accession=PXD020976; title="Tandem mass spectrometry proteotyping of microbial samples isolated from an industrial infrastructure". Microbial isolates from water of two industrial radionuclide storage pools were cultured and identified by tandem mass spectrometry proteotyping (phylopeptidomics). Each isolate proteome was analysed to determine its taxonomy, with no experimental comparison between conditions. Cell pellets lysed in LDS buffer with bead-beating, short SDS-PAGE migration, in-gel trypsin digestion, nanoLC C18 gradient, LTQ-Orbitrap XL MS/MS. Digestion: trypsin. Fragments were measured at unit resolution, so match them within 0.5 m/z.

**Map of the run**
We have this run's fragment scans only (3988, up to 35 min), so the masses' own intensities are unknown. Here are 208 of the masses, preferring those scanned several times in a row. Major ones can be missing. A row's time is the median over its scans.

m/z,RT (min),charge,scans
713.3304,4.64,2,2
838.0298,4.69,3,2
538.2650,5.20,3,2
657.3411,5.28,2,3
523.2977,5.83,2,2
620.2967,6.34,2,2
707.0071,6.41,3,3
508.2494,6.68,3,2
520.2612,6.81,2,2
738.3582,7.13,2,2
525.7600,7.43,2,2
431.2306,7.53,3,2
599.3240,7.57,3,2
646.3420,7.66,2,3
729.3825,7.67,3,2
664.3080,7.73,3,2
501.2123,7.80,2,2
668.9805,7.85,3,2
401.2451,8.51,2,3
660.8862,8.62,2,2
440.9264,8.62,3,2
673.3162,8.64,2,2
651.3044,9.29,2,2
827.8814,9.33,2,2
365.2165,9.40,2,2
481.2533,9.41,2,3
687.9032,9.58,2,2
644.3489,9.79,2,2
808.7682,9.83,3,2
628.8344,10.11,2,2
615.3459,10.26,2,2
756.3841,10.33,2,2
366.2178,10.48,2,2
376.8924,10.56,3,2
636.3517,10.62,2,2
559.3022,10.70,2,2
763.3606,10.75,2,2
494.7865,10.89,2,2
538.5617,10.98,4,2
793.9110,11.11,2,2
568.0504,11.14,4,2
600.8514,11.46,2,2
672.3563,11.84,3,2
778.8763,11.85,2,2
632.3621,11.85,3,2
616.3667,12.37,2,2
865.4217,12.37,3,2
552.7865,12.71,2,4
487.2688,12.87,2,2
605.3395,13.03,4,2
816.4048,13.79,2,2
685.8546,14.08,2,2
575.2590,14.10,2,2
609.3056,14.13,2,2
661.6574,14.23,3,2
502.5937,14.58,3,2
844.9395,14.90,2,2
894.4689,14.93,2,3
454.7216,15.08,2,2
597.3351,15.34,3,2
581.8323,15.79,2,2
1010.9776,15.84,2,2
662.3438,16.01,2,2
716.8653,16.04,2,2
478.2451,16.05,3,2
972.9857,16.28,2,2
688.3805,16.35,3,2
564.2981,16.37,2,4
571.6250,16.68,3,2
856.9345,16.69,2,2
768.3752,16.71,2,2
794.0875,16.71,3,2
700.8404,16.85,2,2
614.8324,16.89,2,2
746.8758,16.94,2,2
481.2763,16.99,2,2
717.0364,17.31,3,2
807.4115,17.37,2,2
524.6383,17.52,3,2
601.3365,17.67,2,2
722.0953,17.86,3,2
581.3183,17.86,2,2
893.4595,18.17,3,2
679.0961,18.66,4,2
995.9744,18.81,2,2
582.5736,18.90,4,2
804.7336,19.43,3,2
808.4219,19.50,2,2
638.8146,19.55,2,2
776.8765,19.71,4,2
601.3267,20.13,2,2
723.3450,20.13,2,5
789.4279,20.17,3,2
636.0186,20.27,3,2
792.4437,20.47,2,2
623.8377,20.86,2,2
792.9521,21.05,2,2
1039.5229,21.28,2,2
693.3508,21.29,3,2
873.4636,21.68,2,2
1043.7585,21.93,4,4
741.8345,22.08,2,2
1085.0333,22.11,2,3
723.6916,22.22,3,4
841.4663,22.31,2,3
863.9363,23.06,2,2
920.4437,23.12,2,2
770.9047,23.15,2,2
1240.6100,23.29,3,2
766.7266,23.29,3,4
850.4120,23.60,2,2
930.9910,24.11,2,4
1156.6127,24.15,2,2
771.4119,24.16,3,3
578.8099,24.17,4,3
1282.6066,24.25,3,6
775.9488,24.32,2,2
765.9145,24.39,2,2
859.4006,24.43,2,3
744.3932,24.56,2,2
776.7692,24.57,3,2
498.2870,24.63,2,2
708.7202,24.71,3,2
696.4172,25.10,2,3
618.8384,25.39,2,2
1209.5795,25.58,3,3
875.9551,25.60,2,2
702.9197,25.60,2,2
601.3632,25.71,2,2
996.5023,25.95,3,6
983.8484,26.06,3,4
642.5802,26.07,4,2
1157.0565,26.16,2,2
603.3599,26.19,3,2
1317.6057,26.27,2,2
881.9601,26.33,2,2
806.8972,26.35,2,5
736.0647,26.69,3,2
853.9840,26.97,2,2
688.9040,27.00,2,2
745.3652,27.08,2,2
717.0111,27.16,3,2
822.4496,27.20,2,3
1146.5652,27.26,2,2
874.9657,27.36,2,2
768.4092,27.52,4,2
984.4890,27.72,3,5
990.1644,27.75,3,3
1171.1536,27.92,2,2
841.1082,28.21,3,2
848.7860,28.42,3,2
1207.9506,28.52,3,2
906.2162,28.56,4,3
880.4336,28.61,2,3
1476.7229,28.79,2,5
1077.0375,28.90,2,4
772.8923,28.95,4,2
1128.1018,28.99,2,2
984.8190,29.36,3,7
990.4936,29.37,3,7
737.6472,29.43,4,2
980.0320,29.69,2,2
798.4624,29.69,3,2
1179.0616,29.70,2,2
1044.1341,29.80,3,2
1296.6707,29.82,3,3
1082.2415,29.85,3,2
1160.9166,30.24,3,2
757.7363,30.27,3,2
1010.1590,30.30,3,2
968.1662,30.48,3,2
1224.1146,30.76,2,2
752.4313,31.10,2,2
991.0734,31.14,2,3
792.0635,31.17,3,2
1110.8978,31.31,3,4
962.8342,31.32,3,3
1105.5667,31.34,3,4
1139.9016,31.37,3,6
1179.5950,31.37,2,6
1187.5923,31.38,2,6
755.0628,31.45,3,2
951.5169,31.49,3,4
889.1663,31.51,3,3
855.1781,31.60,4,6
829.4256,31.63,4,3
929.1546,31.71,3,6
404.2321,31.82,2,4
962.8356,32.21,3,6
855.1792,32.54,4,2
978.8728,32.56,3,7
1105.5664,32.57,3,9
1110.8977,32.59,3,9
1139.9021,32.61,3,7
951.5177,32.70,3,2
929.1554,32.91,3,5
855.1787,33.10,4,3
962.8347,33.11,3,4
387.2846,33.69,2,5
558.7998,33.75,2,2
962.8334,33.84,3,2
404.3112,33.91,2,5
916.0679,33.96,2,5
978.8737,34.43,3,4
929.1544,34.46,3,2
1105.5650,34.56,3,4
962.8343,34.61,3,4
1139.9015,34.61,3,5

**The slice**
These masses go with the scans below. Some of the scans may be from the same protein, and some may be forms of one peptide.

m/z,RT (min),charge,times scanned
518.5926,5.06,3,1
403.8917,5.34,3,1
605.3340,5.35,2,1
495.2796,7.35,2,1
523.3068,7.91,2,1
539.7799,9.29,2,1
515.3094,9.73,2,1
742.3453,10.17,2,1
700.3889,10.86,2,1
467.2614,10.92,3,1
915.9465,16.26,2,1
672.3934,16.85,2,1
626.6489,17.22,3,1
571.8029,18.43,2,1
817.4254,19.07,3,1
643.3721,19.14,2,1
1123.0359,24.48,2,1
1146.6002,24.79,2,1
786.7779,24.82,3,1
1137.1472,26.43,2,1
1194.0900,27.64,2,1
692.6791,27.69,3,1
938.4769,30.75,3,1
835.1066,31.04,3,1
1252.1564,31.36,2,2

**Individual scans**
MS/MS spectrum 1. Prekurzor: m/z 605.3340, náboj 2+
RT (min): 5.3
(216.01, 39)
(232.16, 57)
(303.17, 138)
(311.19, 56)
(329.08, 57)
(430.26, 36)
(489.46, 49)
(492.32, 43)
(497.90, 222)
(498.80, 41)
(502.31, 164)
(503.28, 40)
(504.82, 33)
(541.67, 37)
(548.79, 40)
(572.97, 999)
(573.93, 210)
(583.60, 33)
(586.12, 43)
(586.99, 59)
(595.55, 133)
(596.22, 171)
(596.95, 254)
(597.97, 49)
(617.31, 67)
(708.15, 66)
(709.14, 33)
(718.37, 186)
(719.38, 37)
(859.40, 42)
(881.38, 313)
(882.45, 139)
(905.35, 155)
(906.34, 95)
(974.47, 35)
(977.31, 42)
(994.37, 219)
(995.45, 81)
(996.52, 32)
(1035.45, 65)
Proposed peptide: SKLYTDAQKR
Reliability: 99%
Lower-ranked matches: none in contention
Peak identities: 216.01 b2; 303.17 y2; 311.19 b3-H2O; 329.08 b3; 492.32 b4; 497.90 y8++; 502.31 y4; 503.28 y4 isotope; 596.22 parent-H2O++; 617.31 y5; 718.37 y6; 719.38 y6 isotope; 881.38 y7; 882.45 y7 isotope; 994.37 y8; 995.45 y8 isotope; 1035.45 b9

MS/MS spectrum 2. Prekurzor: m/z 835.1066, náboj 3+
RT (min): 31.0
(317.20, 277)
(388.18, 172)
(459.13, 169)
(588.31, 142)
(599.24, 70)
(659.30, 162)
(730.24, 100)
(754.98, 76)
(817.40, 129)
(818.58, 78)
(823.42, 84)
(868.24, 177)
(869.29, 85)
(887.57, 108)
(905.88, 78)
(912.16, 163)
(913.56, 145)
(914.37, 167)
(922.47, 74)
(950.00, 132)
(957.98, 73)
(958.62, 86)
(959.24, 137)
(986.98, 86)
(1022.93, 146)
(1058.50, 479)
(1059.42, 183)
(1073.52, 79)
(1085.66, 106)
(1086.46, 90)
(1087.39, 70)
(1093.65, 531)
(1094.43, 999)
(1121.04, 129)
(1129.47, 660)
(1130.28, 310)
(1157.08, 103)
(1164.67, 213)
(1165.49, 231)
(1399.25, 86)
Proposed peptide: ILVDQLSVFAALEGTESAAEAAAAR
Reliability: 90%
Lower-ranked matches: none in contention
Peak identities: 317.20 y3; 388.18 y4; 459.13 y5; 588.31 y6; 659.30 y7; 730.24 y8; 817.40 y9; 868.24 y18++; 887.57 b17++; 958.62 b19++; 1022.93 b20++ or y21-H2O++; 1058.50 b21++; 1094.43 b22++; 1121.04 b23-H2O++ or b23-NH3++; 1129.47 b23++; 1165.49 b24++

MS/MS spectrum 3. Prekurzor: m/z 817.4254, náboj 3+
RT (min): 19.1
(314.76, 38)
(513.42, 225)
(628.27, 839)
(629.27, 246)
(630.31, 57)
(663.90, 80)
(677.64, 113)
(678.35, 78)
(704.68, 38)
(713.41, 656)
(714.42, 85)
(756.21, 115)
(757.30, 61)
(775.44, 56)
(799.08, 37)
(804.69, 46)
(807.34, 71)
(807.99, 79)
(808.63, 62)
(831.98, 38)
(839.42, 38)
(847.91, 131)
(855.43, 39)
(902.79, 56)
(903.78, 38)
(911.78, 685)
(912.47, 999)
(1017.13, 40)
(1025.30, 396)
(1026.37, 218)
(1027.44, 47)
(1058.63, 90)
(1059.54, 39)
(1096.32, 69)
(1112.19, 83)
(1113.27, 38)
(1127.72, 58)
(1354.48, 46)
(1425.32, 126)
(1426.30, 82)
Proposed peptide: LAEEKDVDLVEIAPTAQPPVC[Carbamidomethyl]R
Reliability: 90%
Lower-ranked matches: none in contention
Peak identities: 314.76 y5++; 513.42 y9++; 628.27 y5; 629.27 y5 isotope; 677.64 b12++; 713.41 b13++; 756.21 y6; 757.30 y6 isotope; 847.91 b16++; 902.79 b17-H2O++; 912.47 b17++; 1025.30 y9; 1026.37 y9 isotope; 1058.63 b20++; 1096.32 y10; 1112.19 b10; 1113.27 b10 isotope; 1354.48 b12; 1425.32 b13; 1426.30 b13 isotope

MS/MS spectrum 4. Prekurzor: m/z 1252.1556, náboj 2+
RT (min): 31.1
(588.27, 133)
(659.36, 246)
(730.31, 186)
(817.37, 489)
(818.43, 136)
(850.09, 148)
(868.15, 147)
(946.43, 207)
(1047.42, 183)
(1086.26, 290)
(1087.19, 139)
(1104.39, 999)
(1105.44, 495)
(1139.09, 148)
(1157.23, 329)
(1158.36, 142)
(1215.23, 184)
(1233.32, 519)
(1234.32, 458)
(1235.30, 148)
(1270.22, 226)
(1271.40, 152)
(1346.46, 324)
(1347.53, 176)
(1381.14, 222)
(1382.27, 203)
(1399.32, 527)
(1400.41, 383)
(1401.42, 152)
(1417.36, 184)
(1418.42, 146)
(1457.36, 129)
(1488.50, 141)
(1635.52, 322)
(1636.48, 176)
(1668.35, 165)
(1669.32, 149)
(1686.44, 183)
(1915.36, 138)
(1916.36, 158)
The same neutral mass as scan 2, in a different charge state and at about the same time. Recurring here: scan 2's y6, y7, y8 and y9.
Proposed peptide: ILVDQLSVFAALEGTESAAEAAAAR
Reliability: 99%
Lower-ranked matches: none in contention
Peak identities: 588.27 y6; 659.36 y7; 730.31 y8; 817.37 y9; 868.15 b8 or y18++; 946.43 y10; 1047.42 y11; 1086.26 b10 or y12-H2O; 1104.39 y12; 1105.44 y12 isotope; 1139.09 y23++; 1157.23 b11; 1158.36 b11 isotope; 1215.23 y13-H2O; 1233.32 y13; 1234.32 y13 isotope; 1346.46 y14; 1347.53 y14 isotope; 1417.36 y15; 1418.42 y15 isotope; 1488.50 y16; 1635.52 y17; 1636.48 y17 isotope

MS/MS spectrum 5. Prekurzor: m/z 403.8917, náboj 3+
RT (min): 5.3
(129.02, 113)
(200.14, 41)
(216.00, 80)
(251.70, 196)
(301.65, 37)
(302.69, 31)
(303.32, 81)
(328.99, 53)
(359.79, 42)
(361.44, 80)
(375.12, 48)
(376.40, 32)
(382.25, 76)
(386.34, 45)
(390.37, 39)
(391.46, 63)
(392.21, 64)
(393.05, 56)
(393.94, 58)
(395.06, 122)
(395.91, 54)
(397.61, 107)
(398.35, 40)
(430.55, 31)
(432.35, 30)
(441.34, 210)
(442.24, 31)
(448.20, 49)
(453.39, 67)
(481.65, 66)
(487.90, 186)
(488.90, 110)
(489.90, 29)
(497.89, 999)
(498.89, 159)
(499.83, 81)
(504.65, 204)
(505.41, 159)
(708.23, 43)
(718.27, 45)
The same neutral mass as scan 1, in a different charge state and at about the same time. Shared peaks include that scan's b2, b3, y2, y6 and y8++.
Proposed peptide: SKLYTDAQKR
Reliability: 99%
Lower-ranked matches: none in contention
Peak identities: 216.00 b2; 251.70 y4++; 303.32 y2; 328.99 b3; 359.79 y6++; 390.37 b7++; 441.34 y7++; 497.89 y8++; 708.23 b6; 718.27 y6

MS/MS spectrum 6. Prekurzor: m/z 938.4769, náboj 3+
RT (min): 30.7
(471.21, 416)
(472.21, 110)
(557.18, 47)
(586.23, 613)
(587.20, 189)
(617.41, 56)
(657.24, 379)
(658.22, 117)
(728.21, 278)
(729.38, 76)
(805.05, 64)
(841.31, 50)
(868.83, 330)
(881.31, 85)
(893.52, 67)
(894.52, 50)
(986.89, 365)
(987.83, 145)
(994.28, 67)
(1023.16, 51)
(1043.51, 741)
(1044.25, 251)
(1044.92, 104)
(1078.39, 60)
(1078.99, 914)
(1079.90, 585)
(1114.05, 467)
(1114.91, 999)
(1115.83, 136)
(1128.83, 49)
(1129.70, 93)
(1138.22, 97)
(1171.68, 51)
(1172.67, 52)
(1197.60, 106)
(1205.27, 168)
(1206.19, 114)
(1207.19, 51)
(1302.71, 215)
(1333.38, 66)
Proposed peptide: EADQLPYFGALSPQEAAALLAADPQAR
Reliability: 90%
Lower-ranked matches: none in contention
Peak identities: 471.21 y4; 472.21 y4 isotope; 557.18 b5; 586.23 y5; 587.20 y5 isotope; 657.24 y6; 658.22 y6 isotope; 728.21 y7; 729.38 y7 isotope; 805.05 y16++; 841.31 y8; 986.89 b19++; 1043.51 b20++; 1078.99 b21++; 1114.91 b22++

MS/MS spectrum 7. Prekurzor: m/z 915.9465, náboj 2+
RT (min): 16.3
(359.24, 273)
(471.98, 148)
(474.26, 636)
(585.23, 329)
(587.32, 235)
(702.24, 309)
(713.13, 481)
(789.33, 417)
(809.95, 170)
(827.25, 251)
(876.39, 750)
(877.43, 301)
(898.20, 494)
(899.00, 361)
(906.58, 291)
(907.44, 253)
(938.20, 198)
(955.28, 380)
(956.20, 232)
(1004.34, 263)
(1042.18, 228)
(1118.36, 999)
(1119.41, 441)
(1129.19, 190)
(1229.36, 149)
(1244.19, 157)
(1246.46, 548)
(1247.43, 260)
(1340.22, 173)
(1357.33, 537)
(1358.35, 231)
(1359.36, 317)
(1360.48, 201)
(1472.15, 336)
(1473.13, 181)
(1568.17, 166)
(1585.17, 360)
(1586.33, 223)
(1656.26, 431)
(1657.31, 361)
Proposed peptide: AAEEALQNQSSDLDLAR
Reliability: 99%
Lower-ranked matches: none in contention
Peak identities: 359.24 y3; 471.98 b5; 474.26 y4; 585.23 b6; 587.32 y5; 702.24 y6; 713.13 b7; 789.33 y7; 827.25 b8; 876.39 y8; 877.43 y8 isotope; 906.58 parent-H2O++; 938.20 b9-NH3; 955.28 b9; 956.20 b9 isotope; 1004.34 y9; 1042.18 b10; 1118.36 y10; 1119.41 y10 isotope; 1129.19 b11; 1229.36 y11-NH3; 1244.19 b12; 1246.46 y11; 1247.43 y11 isotope; 1357.33 b13; 1358.35 b13 isotope; 1359.36 y12; 1360.48 y12 isotope

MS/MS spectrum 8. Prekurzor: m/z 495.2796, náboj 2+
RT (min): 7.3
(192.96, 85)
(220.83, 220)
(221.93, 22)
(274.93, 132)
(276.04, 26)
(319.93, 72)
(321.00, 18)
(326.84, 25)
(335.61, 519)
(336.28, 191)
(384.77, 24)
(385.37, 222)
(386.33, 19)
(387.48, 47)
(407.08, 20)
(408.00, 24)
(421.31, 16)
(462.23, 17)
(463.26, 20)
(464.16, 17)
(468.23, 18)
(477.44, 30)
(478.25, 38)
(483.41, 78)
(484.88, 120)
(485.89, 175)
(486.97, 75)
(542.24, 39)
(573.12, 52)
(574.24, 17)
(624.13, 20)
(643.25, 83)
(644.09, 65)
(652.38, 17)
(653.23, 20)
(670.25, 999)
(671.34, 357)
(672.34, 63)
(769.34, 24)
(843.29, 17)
Proposed peptide: GYVPGNVRK
Reliability: 98%
Lower-ranked matches: none in contention
Peak identities: 192.96 a2; 220.83 b2; 319.93 b3; 335.61 y6++; 385.37 y7++; 485.89 parent-H2O++; 573.12 y5; 574.24 y5 isotope; 653.23 y6-NH3; 670.25 y6; 671.34 y6 isotope; 769.34 y7; 843.29 b8

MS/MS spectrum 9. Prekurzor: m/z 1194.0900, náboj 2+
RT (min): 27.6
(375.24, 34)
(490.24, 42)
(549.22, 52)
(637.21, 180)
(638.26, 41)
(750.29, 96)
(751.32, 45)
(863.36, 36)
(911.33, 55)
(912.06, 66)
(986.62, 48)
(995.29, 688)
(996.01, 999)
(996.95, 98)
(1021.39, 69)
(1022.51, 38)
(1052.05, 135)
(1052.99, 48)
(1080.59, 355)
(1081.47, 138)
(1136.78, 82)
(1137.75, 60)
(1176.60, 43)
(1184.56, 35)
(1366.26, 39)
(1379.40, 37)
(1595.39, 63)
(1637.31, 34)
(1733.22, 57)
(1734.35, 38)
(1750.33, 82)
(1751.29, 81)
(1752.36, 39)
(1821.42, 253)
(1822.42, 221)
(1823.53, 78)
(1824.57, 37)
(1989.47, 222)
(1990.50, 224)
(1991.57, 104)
Proposed peptide: NLGLPAPESENEDSALIFDSLR
Reliability: 99%
Lower-ranked matches: none in contention
Peak identities: 375.24 y3; 490.24 y4; 549.22 b6-NH3; 637.21 y5; 638.26 y5 isotope; 750.29 y6; 751.32 y6 isotope; 863.36 y7; 911.33 y16++; 995.29 y18++; 1021.39 y9; 1022.51 y9 isotope; 1052.05 y19++; 1080.59 y20++; 1136.78 y21++ or y10; 1366.26 b13; 1379.40 y12; 1821.42 y16; 1822.42 y16 isotope; 1989.47 y18; 1990.50 y18 isotope

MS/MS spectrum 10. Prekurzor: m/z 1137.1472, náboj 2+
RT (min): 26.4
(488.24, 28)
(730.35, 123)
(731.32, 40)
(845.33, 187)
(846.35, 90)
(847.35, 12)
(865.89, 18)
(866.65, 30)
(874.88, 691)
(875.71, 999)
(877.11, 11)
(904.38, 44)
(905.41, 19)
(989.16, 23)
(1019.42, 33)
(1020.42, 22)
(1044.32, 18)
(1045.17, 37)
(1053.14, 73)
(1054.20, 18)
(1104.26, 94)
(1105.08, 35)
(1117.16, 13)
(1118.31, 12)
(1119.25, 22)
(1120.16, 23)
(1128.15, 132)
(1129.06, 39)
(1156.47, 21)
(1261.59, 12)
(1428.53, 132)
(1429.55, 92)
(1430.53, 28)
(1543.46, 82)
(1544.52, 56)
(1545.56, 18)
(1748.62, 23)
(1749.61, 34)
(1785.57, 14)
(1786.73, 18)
Proposed peptide: APQIDPILLRPVDDLELTVR
Reliability: 90%
Lower-ranked matches: none in contention
Peak identities: 488.24 y4; 730.35 y6; 731.32 y6 isotope; 845.33 y7; 846.35 y7 isotope; 874.88 y15++; 989.16 y17++; 1053.14 y18++; 1128.15 parent-H2O++; 1156.47 y10; 1428.53 b13; 1429.55 b13 isotope; 1543.46 b14; 1544.52 b14 isotope; 1748.62 y15

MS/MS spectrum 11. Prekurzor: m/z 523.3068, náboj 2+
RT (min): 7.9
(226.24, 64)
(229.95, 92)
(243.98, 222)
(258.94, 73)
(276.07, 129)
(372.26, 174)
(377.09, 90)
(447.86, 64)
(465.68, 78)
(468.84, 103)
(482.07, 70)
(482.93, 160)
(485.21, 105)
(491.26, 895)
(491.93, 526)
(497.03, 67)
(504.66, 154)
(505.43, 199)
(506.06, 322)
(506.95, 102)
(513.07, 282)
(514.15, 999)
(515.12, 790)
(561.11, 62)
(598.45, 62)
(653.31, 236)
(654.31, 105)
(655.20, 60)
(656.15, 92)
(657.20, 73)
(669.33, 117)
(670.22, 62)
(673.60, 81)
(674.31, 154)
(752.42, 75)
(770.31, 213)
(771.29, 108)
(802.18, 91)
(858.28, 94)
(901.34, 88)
Proposed peptide: M[Oxidation]QTALLKPK
Reliability: 99%
Lower-ranked matches: none in contention
Peak identities: 243.98 y2; 258.94 b2-NH3; 276.07 b2; 372.26 y3; 377.09 b3; 447.86 b4; 485.21 y4; 514.15 parent-H2O++; 561.11 b5; 598.45 y5; 656.15 b6-H2O; 669.33 y6; 670.22 y6 isotope; 674.31 b6; 752.42 y7-H2O; 770.31 y7; 771.29 y7 isotope; 802.18 b7

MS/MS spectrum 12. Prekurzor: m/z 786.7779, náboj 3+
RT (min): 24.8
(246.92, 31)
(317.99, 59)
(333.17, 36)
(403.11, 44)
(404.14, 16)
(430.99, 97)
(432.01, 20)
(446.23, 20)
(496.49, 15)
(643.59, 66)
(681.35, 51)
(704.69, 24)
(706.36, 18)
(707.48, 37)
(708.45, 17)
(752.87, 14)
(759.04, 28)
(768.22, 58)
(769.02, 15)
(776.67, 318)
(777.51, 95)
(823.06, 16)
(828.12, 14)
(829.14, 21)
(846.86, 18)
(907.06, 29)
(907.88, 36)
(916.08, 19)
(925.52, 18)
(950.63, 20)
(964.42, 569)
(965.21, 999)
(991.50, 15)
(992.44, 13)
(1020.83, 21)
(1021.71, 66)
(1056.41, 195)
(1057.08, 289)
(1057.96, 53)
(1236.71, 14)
Proposed peptide: FVALPGEAGELGILPGHTPLITR
Reliability: 90%
Lower-ranked matches: none in contention
Peak identities: 246.92 b2; 317.99 b3; 403.11 a4; 430.99 b4; 432.01 b4 isotope; 704.69 y21+++; 759.04 y14++; 907.06 y18-H2O++; 964.42 y19++; 1020.83 y20++; 1057.08 y21++

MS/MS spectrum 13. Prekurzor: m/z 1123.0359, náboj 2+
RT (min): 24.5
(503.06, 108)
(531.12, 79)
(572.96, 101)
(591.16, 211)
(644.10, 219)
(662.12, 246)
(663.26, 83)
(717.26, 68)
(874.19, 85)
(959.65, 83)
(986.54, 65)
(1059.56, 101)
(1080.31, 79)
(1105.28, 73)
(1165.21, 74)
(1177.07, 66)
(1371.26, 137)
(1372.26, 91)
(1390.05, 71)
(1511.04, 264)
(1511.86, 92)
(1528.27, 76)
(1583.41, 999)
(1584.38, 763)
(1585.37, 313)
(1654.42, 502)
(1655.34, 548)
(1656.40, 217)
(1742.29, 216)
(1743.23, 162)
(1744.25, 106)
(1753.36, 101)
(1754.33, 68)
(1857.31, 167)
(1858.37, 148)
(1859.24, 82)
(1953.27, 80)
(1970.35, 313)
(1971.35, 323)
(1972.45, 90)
Proposed peptide: LSGAYVAPDGSFSFEDVDIKQ
Reliability: 90%
Lower-ranked matches: none in contention
Peak identities: 503.06 y4; 572.96 b6-H2O; 591.16 b6; 644.10 b7-H2O; 662.12 b7; 663.26 b7 isotope; 717.26 y6; 874.19 b9; 1080.31 y9; 1165.21 b12; 1371.26 y12; 1372.26 y12 isotope; 1528.27 b15; 1583.41 y14; 1584.38 y14 isotope; 1654.42 y15; 1655.34 y15 isotope; 1753.36 y16; 1754.33 y16 isotope

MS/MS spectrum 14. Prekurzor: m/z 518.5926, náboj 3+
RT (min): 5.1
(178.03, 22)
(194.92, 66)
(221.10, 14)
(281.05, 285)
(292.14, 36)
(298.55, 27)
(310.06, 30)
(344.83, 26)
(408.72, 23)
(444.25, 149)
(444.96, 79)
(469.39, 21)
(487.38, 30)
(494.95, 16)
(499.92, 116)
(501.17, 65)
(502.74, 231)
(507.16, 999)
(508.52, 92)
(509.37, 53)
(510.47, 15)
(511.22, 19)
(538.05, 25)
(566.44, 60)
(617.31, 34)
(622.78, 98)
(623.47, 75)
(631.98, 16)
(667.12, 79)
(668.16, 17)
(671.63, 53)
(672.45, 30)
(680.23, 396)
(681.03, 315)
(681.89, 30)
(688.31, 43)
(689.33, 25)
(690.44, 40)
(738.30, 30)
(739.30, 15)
Proposed peptide: GHDLDEAKANEAKR
Reliability: 99%
Lower-ranked matches: none in contention
Peak identities: 292.14 b3-H2O; 310.06 b3; 408.72 y7++; 444.25 y8++; 469.39 b9++; 499.92 y9-H2O++ or y13+++; 508.52 y9++; 566.44 y10++; 617.31 y5; 622.78 y11++; 667.12 b6; 668.16 b6 isotope; 680.23 y12++; 688.31 y6; 690.44 b13++; 738.30 b7; 739.30 b7 isotope

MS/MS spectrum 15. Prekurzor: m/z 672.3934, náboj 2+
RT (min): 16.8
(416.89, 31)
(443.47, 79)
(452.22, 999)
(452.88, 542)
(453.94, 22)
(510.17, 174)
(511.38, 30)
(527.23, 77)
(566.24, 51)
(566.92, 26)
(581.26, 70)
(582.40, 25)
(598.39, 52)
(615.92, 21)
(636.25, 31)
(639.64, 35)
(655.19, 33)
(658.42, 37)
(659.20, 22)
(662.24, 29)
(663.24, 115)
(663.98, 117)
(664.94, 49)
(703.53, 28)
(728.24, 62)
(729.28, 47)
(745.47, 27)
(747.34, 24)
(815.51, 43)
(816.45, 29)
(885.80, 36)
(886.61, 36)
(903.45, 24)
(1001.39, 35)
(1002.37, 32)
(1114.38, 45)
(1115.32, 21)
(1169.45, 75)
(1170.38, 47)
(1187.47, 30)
Proposed peptide: IVLDASFAPVRR
Reliability: 99%
Lower-ranked matches: none in contention
Peak identities: 452.22 y8++; 510.17 y4-NH3 or y9++; 527.23 y4; 566.24 y10++; 598.39 y5; 615.92 y11++; 663.24 parent-H2O++; 745.47 y6; 903.45 y8; 1001.39 y9-NH3; 1169.45 b11; 1170.38 b11 isotope

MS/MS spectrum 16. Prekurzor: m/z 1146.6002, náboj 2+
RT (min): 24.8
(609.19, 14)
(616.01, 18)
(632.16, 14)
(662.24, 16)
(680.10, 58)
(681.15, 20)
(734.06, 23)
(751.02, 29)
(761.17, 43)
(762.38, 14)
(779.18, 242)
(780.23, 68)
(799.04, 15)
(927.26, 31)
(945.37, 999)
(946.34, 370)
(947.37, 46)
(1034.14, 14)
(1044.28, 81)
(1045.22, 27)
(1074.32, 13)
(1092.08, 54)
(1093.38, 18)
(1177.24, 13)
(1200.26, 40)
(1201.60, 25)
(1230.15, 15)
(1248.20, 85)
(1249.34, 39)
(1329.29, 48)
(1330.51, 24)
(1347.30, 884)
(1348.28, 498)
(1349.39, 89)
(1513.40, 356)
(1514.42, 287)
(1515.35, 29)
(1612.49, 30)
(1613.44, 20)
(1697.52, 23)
Proposed peptide: VAFAGYAVPSEGVVPPGVDYAVK
Reliability: 90%
Lower-ranked matches: none in contention
Peak identities: 680.10 b7; 681.15 b7 isotope; 734.06 y7-NH3; 761.17 b8-H2O; 779.18 b8; 780.23 b8 isotope; 927.26 y9-H2O; 945.37 y9; 946.34 y9 isotope; 1044.28 y10; 1045.22 y10 isotope; 1092.08 b11; 1200.26 y12; 1248.20 b13; 1249.34 b13 isotope; 1347.30 b14; 1348.28 b14 isotope; 1513.40 y15; 1514.42 y15 isotope; 1612.49 y16; 1613.44 y16 isotope; 1697.52 b18

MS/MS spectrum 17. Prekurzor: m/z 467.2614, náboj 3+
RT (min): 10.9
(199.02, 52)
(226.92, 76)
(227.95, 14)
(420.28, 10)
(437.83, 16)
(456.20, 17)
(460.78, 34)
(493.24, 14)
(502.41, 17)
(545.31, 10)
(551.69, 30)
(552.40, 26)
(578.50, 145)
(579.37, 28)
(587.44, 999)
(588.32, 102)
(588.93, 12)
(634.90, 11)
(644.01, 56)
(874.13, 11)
Proposed peptide: IIAVEPLGDHHAK
Reliability: 90%
Lower-ranked matches: none in contention
Peak identities: 551.69 y10++; 578.50 y11-H2O++; 587.44 y11++; 644.01 y12++

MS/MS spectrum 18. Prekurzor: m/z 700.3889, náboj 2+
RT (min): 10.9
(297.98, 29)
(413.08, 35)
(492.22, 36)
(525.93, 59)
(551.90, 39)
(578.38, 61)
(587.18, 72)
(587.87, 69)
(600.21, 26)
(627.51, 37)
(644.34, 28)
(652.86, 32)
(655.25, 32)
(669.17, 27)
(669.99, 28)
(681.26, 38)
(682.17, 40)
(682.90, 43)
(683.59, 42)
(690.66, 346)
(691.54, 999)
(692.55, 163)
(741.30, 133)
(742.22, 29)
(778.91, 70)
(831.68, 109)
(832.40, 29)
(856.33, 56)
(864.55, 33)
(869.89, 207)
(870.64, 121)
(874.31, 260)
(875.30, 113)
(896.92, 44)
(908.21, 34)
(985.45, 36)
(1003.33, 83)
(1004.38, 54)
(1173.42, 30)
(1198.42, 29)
Proposed peptide: IIAVEPLGDHHAK
Reliability: 99%
Lower-ranked matches: none in contention
Peak identities: 297.98 b3; 492.22 y4; 551.90 y10++; 587.18 y11++; 691.54 parent-H2O++; 856.33 y8-H2O; 874.31 y8; 875.30 y8 isotope; 908.21 b9; 985.45 y9-H2O; 1003.33 y9; 1004.38 y9 isotope; 1173.42 y11

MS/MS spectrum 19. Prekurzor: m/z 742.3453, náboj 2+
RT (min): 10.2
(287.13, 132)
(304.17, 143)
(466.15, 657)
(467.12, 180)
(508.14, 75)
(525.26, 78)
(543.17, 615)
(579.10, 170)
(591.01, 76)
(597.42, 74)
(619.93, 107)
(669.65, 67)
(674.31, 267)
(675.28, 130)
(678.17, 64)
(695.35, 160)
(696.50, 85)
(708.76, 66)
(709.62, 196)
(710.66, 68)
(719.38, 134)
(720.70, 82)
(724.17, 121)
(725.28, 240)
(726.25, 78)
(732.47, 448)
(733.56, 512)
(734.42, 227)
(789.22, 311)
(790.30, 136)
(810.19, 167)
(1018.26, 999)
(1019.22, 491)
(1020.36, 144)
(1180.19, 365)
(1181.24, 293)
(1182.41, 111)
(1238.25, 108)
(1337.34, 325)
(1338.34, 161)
Proposed peptide: FRPGTDDNDYGVK
Reliability: 99%
Lower-ranked matches: none in contention
Peak identities: 287.13 b2-NH3; 304.17 b2; 466.15 y4; 467.12 y4 isotope; 619.93 b11++; 674.31 b6; 675.28 b6 isotope; 678.17 y6-NH3; 695.35 y6; 696.50 y6 isotope; 733.56 parent-H2O++; 789.22 b7; 790.30 b7 isotope; 810.19 y7; 1018.26 b9; 1019.22 b9 isotope; 1180.19 y11; 1238.25 b11; 1337.34 b12; 1338.34 b12 isotope

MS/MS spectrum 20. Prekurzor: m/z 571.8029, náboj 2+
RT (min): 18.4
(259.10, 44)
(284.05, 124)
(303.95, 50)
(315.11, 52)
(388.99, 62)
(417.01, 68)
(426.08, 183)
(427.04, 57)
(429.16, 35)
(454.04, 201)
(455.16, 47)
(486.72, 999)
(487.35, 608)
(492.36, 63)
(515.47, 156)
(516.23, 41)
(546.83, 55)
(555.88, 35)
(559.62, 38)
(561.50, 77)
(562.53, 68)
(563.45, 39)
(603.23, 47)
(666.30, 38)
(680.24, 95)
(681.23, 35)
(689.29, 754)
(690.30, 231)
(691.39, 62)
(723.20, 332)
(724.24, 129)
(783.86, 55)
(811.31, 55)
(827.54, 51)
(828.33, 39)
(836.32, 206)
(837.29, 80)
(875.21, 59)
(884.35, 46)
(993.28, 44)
Proposed peptide: LGPWPYNPAK
Reliability: 99%
Lower-ranked matches: none in contention
Peak identities: 315.11 y3; 426.08 a4; 429.16 y4; 454.04 b4; 455.16 b4 isotope; 486.72 y8++; 515.47 y9++; 689.29 y6; 690.30 y6 isotope; 811.31 b7-NH3; 875.21 y7

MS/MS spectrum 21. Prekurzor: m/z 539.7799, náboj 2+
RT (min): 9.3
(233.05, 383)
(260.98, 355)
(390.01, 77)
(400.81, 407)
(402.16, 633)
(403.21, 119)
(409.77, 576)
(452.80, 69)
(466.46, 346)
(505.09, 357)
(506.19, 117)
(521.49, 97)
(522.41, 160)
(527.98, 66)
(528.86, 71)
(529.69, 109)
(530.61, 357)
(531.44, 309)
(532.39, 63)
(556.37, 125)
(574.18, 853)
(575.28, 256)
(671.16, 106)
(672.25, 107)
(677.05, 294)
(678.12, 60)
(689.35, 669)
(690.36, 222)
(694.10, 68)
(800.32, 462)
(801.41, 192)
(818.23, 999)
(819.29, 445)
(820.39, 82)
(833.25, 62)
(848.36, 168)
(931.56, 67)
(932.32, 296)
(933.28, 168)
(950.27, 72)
Proposed peptide: FLEDGDRVK
Reliability: 99%
Lower-ranked matches: none in contention
Peak identities: 233.05 a2; 260.98 b2; 390.01 b3; 402.16 y3; 403.21 y3 isotope; 409.77 y7++; 466.46 y8++ or b8++; 505.09 b4; 506.19 b4 isotope; 530.61 parent-H2O++; 574.18 y5; 575.28 y5 isotope; 671.16 y6-H2O; 672.25 y6-NH3; 677.05 b6; 678.12 b6 isotope; 689.35 y6; 690.36 y6 isotope; 818.23 y7; 819.29 y7 isotope; 833.25 b7; 932.32 b8; 933.28 b8 isotope

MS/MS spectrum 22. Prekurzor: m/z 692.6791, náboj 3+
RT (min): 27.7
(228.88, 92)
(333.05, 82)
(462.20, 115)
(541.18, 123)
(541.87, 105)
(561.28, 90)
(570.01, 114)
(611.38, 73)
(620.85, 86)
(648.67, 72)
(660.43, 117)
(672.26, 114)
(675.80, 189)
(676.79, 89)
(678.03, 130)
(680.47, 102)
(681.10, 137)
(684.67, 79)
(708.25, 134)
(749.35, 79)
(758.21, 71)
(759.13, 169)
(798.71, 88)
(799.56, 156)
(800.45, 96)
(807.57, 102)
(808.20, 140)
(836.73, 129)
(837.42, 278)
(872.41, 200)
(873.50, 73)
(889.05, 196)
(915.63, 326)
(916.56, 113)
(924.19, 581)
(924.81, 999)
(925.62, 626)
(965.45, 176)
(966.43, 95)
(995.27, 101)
Proposed peptide: DIAFHPVGTGPFEFVEWK
Reliability: 99%
Lower-ranked matches: none in contention
Peak identities: 333.05 y2; 462.20 y3; 561.28 y4; 570.01 y9++; 675.80 b13-H2O++; 684.67 b13++; 708.25 y5; 749.35 b14-H2O++; 758.21 b14++; 808.20 b15++; 837.42 y6 or b8; 872.41 b16++; 889.05 y15++; 915.63 y16-H2O++; 924.81 y16++; 965.45 b17++

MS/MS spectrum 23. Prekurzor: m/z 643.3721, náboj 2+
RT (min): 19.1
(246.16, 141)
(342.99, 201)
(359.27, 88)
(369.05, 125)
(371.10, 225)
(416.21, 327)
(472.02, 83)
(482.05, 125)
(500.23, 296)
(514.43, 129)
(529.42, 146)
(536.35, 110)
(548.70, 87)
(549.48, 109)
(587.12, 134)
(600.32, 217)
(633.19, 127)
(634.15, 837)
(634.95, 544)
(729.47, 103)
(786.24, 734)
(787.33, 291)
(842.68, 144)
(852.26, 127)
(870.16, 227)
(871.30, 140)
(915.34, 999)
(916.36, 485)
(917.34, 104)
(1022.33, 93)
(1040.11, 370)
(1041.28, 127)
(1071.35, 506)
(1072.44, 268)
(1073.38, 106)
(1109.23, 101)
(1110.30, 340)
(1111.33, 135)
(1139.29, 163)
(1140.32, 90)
Proposed peptide: LTGVEGEALGIVK
Reliability: 99%
Lower-ranked matches: none in contention
Peak identities: 246.16 y2; 342.99 a4; 359.27 y3; 371.10 b4; 416.21 y4; 472.02 a5; 482.05 b5-H2O; 500.23 b5; 529.42 y5; 536.35 y11++; 600.32 y6; 634.15 parent-H2O++; 729.47 y7; 786.24 y8; 787.33 y8 isotope; 852.26 b9-H2O; 870.16 b9; 871.30 b9 isotope; 915.34 y9; 916.36 y9 isotope; 1022.33 b11-H2O; 1071.35 y11; 1072.44 y11 isotope

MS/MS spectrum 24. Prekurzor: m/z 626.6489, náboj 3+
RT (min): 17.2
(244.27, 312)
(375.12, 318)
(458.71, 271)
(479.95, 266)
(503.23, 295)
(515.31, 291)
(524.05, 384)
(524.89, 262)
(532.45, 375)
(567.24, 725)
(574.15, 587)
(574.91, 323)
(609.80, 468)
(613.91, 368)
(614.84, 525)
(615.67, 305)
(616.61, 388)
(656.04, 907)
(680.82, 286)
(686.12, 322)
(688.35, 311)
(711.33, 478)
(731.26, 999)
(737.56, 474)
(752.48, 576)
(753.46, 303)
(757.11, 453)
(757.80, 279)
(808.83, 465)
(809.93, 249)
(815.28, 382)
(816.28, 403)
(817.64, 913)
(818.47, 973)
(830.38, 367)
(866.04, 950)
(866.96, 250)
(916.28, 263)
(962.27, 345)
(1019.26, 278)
Proposed peptide: IKSDLEEFGQVEQMPK
Reliability: 99%
Lower-ranked matches: none in contention
Peak identities: 375.12 y3; 458.71 y8++; 503.23 y4; 532.45 y9++; 574.15 b10++; 686.12 b6; 688.35 b12++; 731.26 y6; 752.48 b13++; 815.28 b7; 817.64 b14++; 916.28 y8; 1019.26 b9

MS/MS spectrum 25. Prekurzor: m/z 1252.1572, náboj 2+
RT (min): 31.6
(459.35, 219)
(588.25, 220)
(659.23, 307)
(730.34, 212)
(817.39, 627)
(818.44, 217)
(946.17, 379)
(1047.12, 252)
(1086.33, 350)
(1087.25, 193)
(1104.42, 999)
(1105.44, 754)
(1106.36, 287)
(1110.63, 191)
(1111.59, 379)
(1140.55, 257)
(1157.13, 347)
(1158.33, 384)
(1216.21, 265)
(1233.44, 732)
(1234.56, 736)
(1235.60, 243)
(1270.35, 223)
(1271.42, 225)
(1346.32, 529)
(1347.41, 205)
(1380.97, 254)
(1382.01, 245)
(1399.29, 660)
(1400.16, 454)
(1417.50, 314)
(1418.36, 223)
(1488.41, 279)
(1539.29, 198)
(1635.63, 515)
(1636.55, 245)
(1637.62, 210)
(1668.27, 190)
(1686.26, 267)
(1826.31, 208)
Same neutral mass as scan 2, in a different charge state. Shared peaks include that scan's y5, y6, y7, y8 and y9.
Proposed peptide: ILVDQLSVFAALEGTESAAEAAAAR
Reliability: 99%
Lower-ranked matches: none in contention
Peak identities: 459.35 y5; 588.25 y6; 659.23 y7; 730.34 y8; 817.39 y9; 946.17 y10; 1047.12 y11; 1086.33 b10; 1087.25 b10 isotope; 1104.42 y12; 1105.44 y12 isotope; 1140.55 b11-NH3; 1233.44 y13; 1270.35 b12; 1346.32 y14; 1347.41 y14 isotope; 1417.50 y15; 1418.36 y15 isotope; 1488.41 y16; 1635.63 y17; 1636.55 y17 isotope

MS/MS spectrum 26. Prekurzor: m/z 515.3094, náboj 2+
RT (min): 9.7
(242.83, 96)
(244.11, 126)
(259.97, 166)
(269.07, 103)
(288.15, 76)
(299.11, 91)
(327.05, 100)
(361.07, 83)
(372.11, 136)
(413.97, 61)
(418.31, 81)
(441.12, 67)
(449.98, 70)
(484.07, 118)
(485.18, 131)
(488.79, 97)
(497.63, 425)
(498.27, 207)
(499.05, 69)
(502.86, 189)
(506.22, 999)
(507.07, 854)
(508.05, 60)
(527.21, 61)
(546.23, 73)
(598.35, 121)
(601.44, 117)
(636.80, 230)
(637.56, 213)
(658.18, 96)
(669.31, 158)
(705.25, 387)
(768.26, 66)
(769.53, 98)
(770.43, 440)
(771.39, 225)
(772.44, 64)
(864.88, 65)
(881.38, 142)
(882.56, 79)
Against scan 11, this peptide measures about 15.99 Da lighter. The peaks in common include that scan's y2, y3, y4, y5, y6 and y7. Shifted by that mass: that scan's b2 to 259.97, b3 to 361.07, b6 to 658.18.
Proposed peptide: MQTALLKPK
Reliability: 99%
Lower-ranked matches: none in contention
Peak identities: 244.11 y2; 259.97 b2; 361.07 b3; 372.11 y3; 413.97 b4-H2O; 485.18 y4; 506.22 parent-H2O++; 527.21 b5-H2O; 598.35 y5; 658.18 b6; 669.31 y6; 768.26 b7-H2O; 770.43 y7; 771.39 y7 isotope; 881.38 y8-NH3; 882.56 y8-NH3 isotope

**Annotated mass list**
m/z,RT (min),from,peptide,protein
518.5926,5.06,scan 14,GHDLDEAKANEAKR,ATP synthase epsilon chain (A0A2A4A8A3)
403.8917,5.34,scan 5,SKLYTDAQKR,Glutathione-binding protein GsiB (A0ABM9IR64)
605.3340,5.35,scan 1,SKLYTDAQKR,Glutathione-binding protein GsiB (A0ABM9IR64)
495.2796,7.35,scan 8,GYVPGNVRK,rpoA
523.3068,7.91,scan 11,M[Oxidation]QTALLKPK,rpoA
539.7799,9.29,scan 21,FLEDGDRVK,infC
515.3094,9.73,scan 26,MQTALLKPK,rpoA
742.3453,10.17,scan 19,FRPGTDDNDYGVK,infC
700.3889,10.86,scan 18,IIAVEPLGDHHAK,rpoA
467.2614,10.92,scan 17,IIAVEPLGDHHAK,rpoA
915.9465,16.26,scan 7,AAEEALQNQSSDLDLAR,ATP synthase epsilon chain (A0A2A4A8A3)
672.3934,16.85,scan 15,IVLDASFAPVRR,rpoA
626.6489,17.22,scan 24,IKSDLEEFGQVEQMPK,infC
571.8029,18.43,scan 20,LGPWPYNPAK,Glutathione-binding protein GsiB (A0ABM9IR64)
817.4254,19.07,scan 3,LAEEKDVDLVEIAPTAQPPVC[Carbamidomethyl]R,infC
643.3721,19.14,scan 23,LTGVEGEALGIVK,infC
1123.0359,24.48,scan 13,LSGAYVAPDGSFSFEDVDIKQ,Glutathione-binding protein GsiB (A0ABM9IR64)
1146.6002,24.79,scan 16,VAFAGYAVPSEGVVPPGVDYAVK,Glutathione-binding protein GsiB (A0ABM9IR64)
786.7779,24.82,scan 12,FVALPGEAGELGILPGHTPLITR,ATP synthase epsilon chain (A0A2A4A8A3)
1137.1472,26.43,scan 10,APQIDPILLRPVDDLELTVR,rpoA
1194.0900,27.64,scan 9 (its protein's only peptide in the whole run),NLGLPAPESENEDSALIFDSLR,Lipopolysaccharide biosynthesis protein (A0ABN9HY94) (rests on one peptide)
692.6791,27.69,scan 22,DIAFHPVGTGPFEFVEWK,Glutathione-binding protein GsiB (A0ABM9IR64)
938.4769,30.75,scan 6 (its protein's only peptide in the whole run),EADQLPYFGALSPQEAAALLAADPQAR,Rhodanese-like domain-containing protein (A0A2P4RJX2) (rests on one peptide)
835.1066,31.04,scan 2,ILVDQLSVFAALEGTESAAEAAAAR,rpoA
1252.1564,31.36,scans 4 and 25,ILVDQLSVFAALEGTESAAEAAAAR,rpoA

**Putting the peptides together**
- Scans 1, 5, 13, 16, 20 and 22: 5 peptides of Glutathione-binding protein GsiB (gsiB_2, A0ABM9IR64, Ralstonia pickettii). These scans cover residues 184-201, 308-340, 469-478 and 501-521 of its 521 residues.
- Scans 2, 4, 8, 10, 11, 15, 17, 18, 25 and 26: 6 peptides of DNA-directed RNA polymerase subunit alpha (rpoA, B2UEJ3, Ralstonia pickettii). These scans cover residues 1-22, 147-155, 167-178 and 219-263 of its 326 residues.
- Scans 3, 19, 21, 23 and 24: 5 peptides of Translation initiation factor IF-3 (infC, B2UGJ7, Ralstonia pickettii). These scans cover residues 20-32, 39-60, 92-104, 111-119 and 142-157 of its 173 residues.
- Scans 7, 12 and 14: 3 peptides of ATP synthase epsilon chain (atpC_2, A0A2A4A8A3, Ralstonia pickettii). These scans cover residues 22-44 and 86-116 of its 138 residues.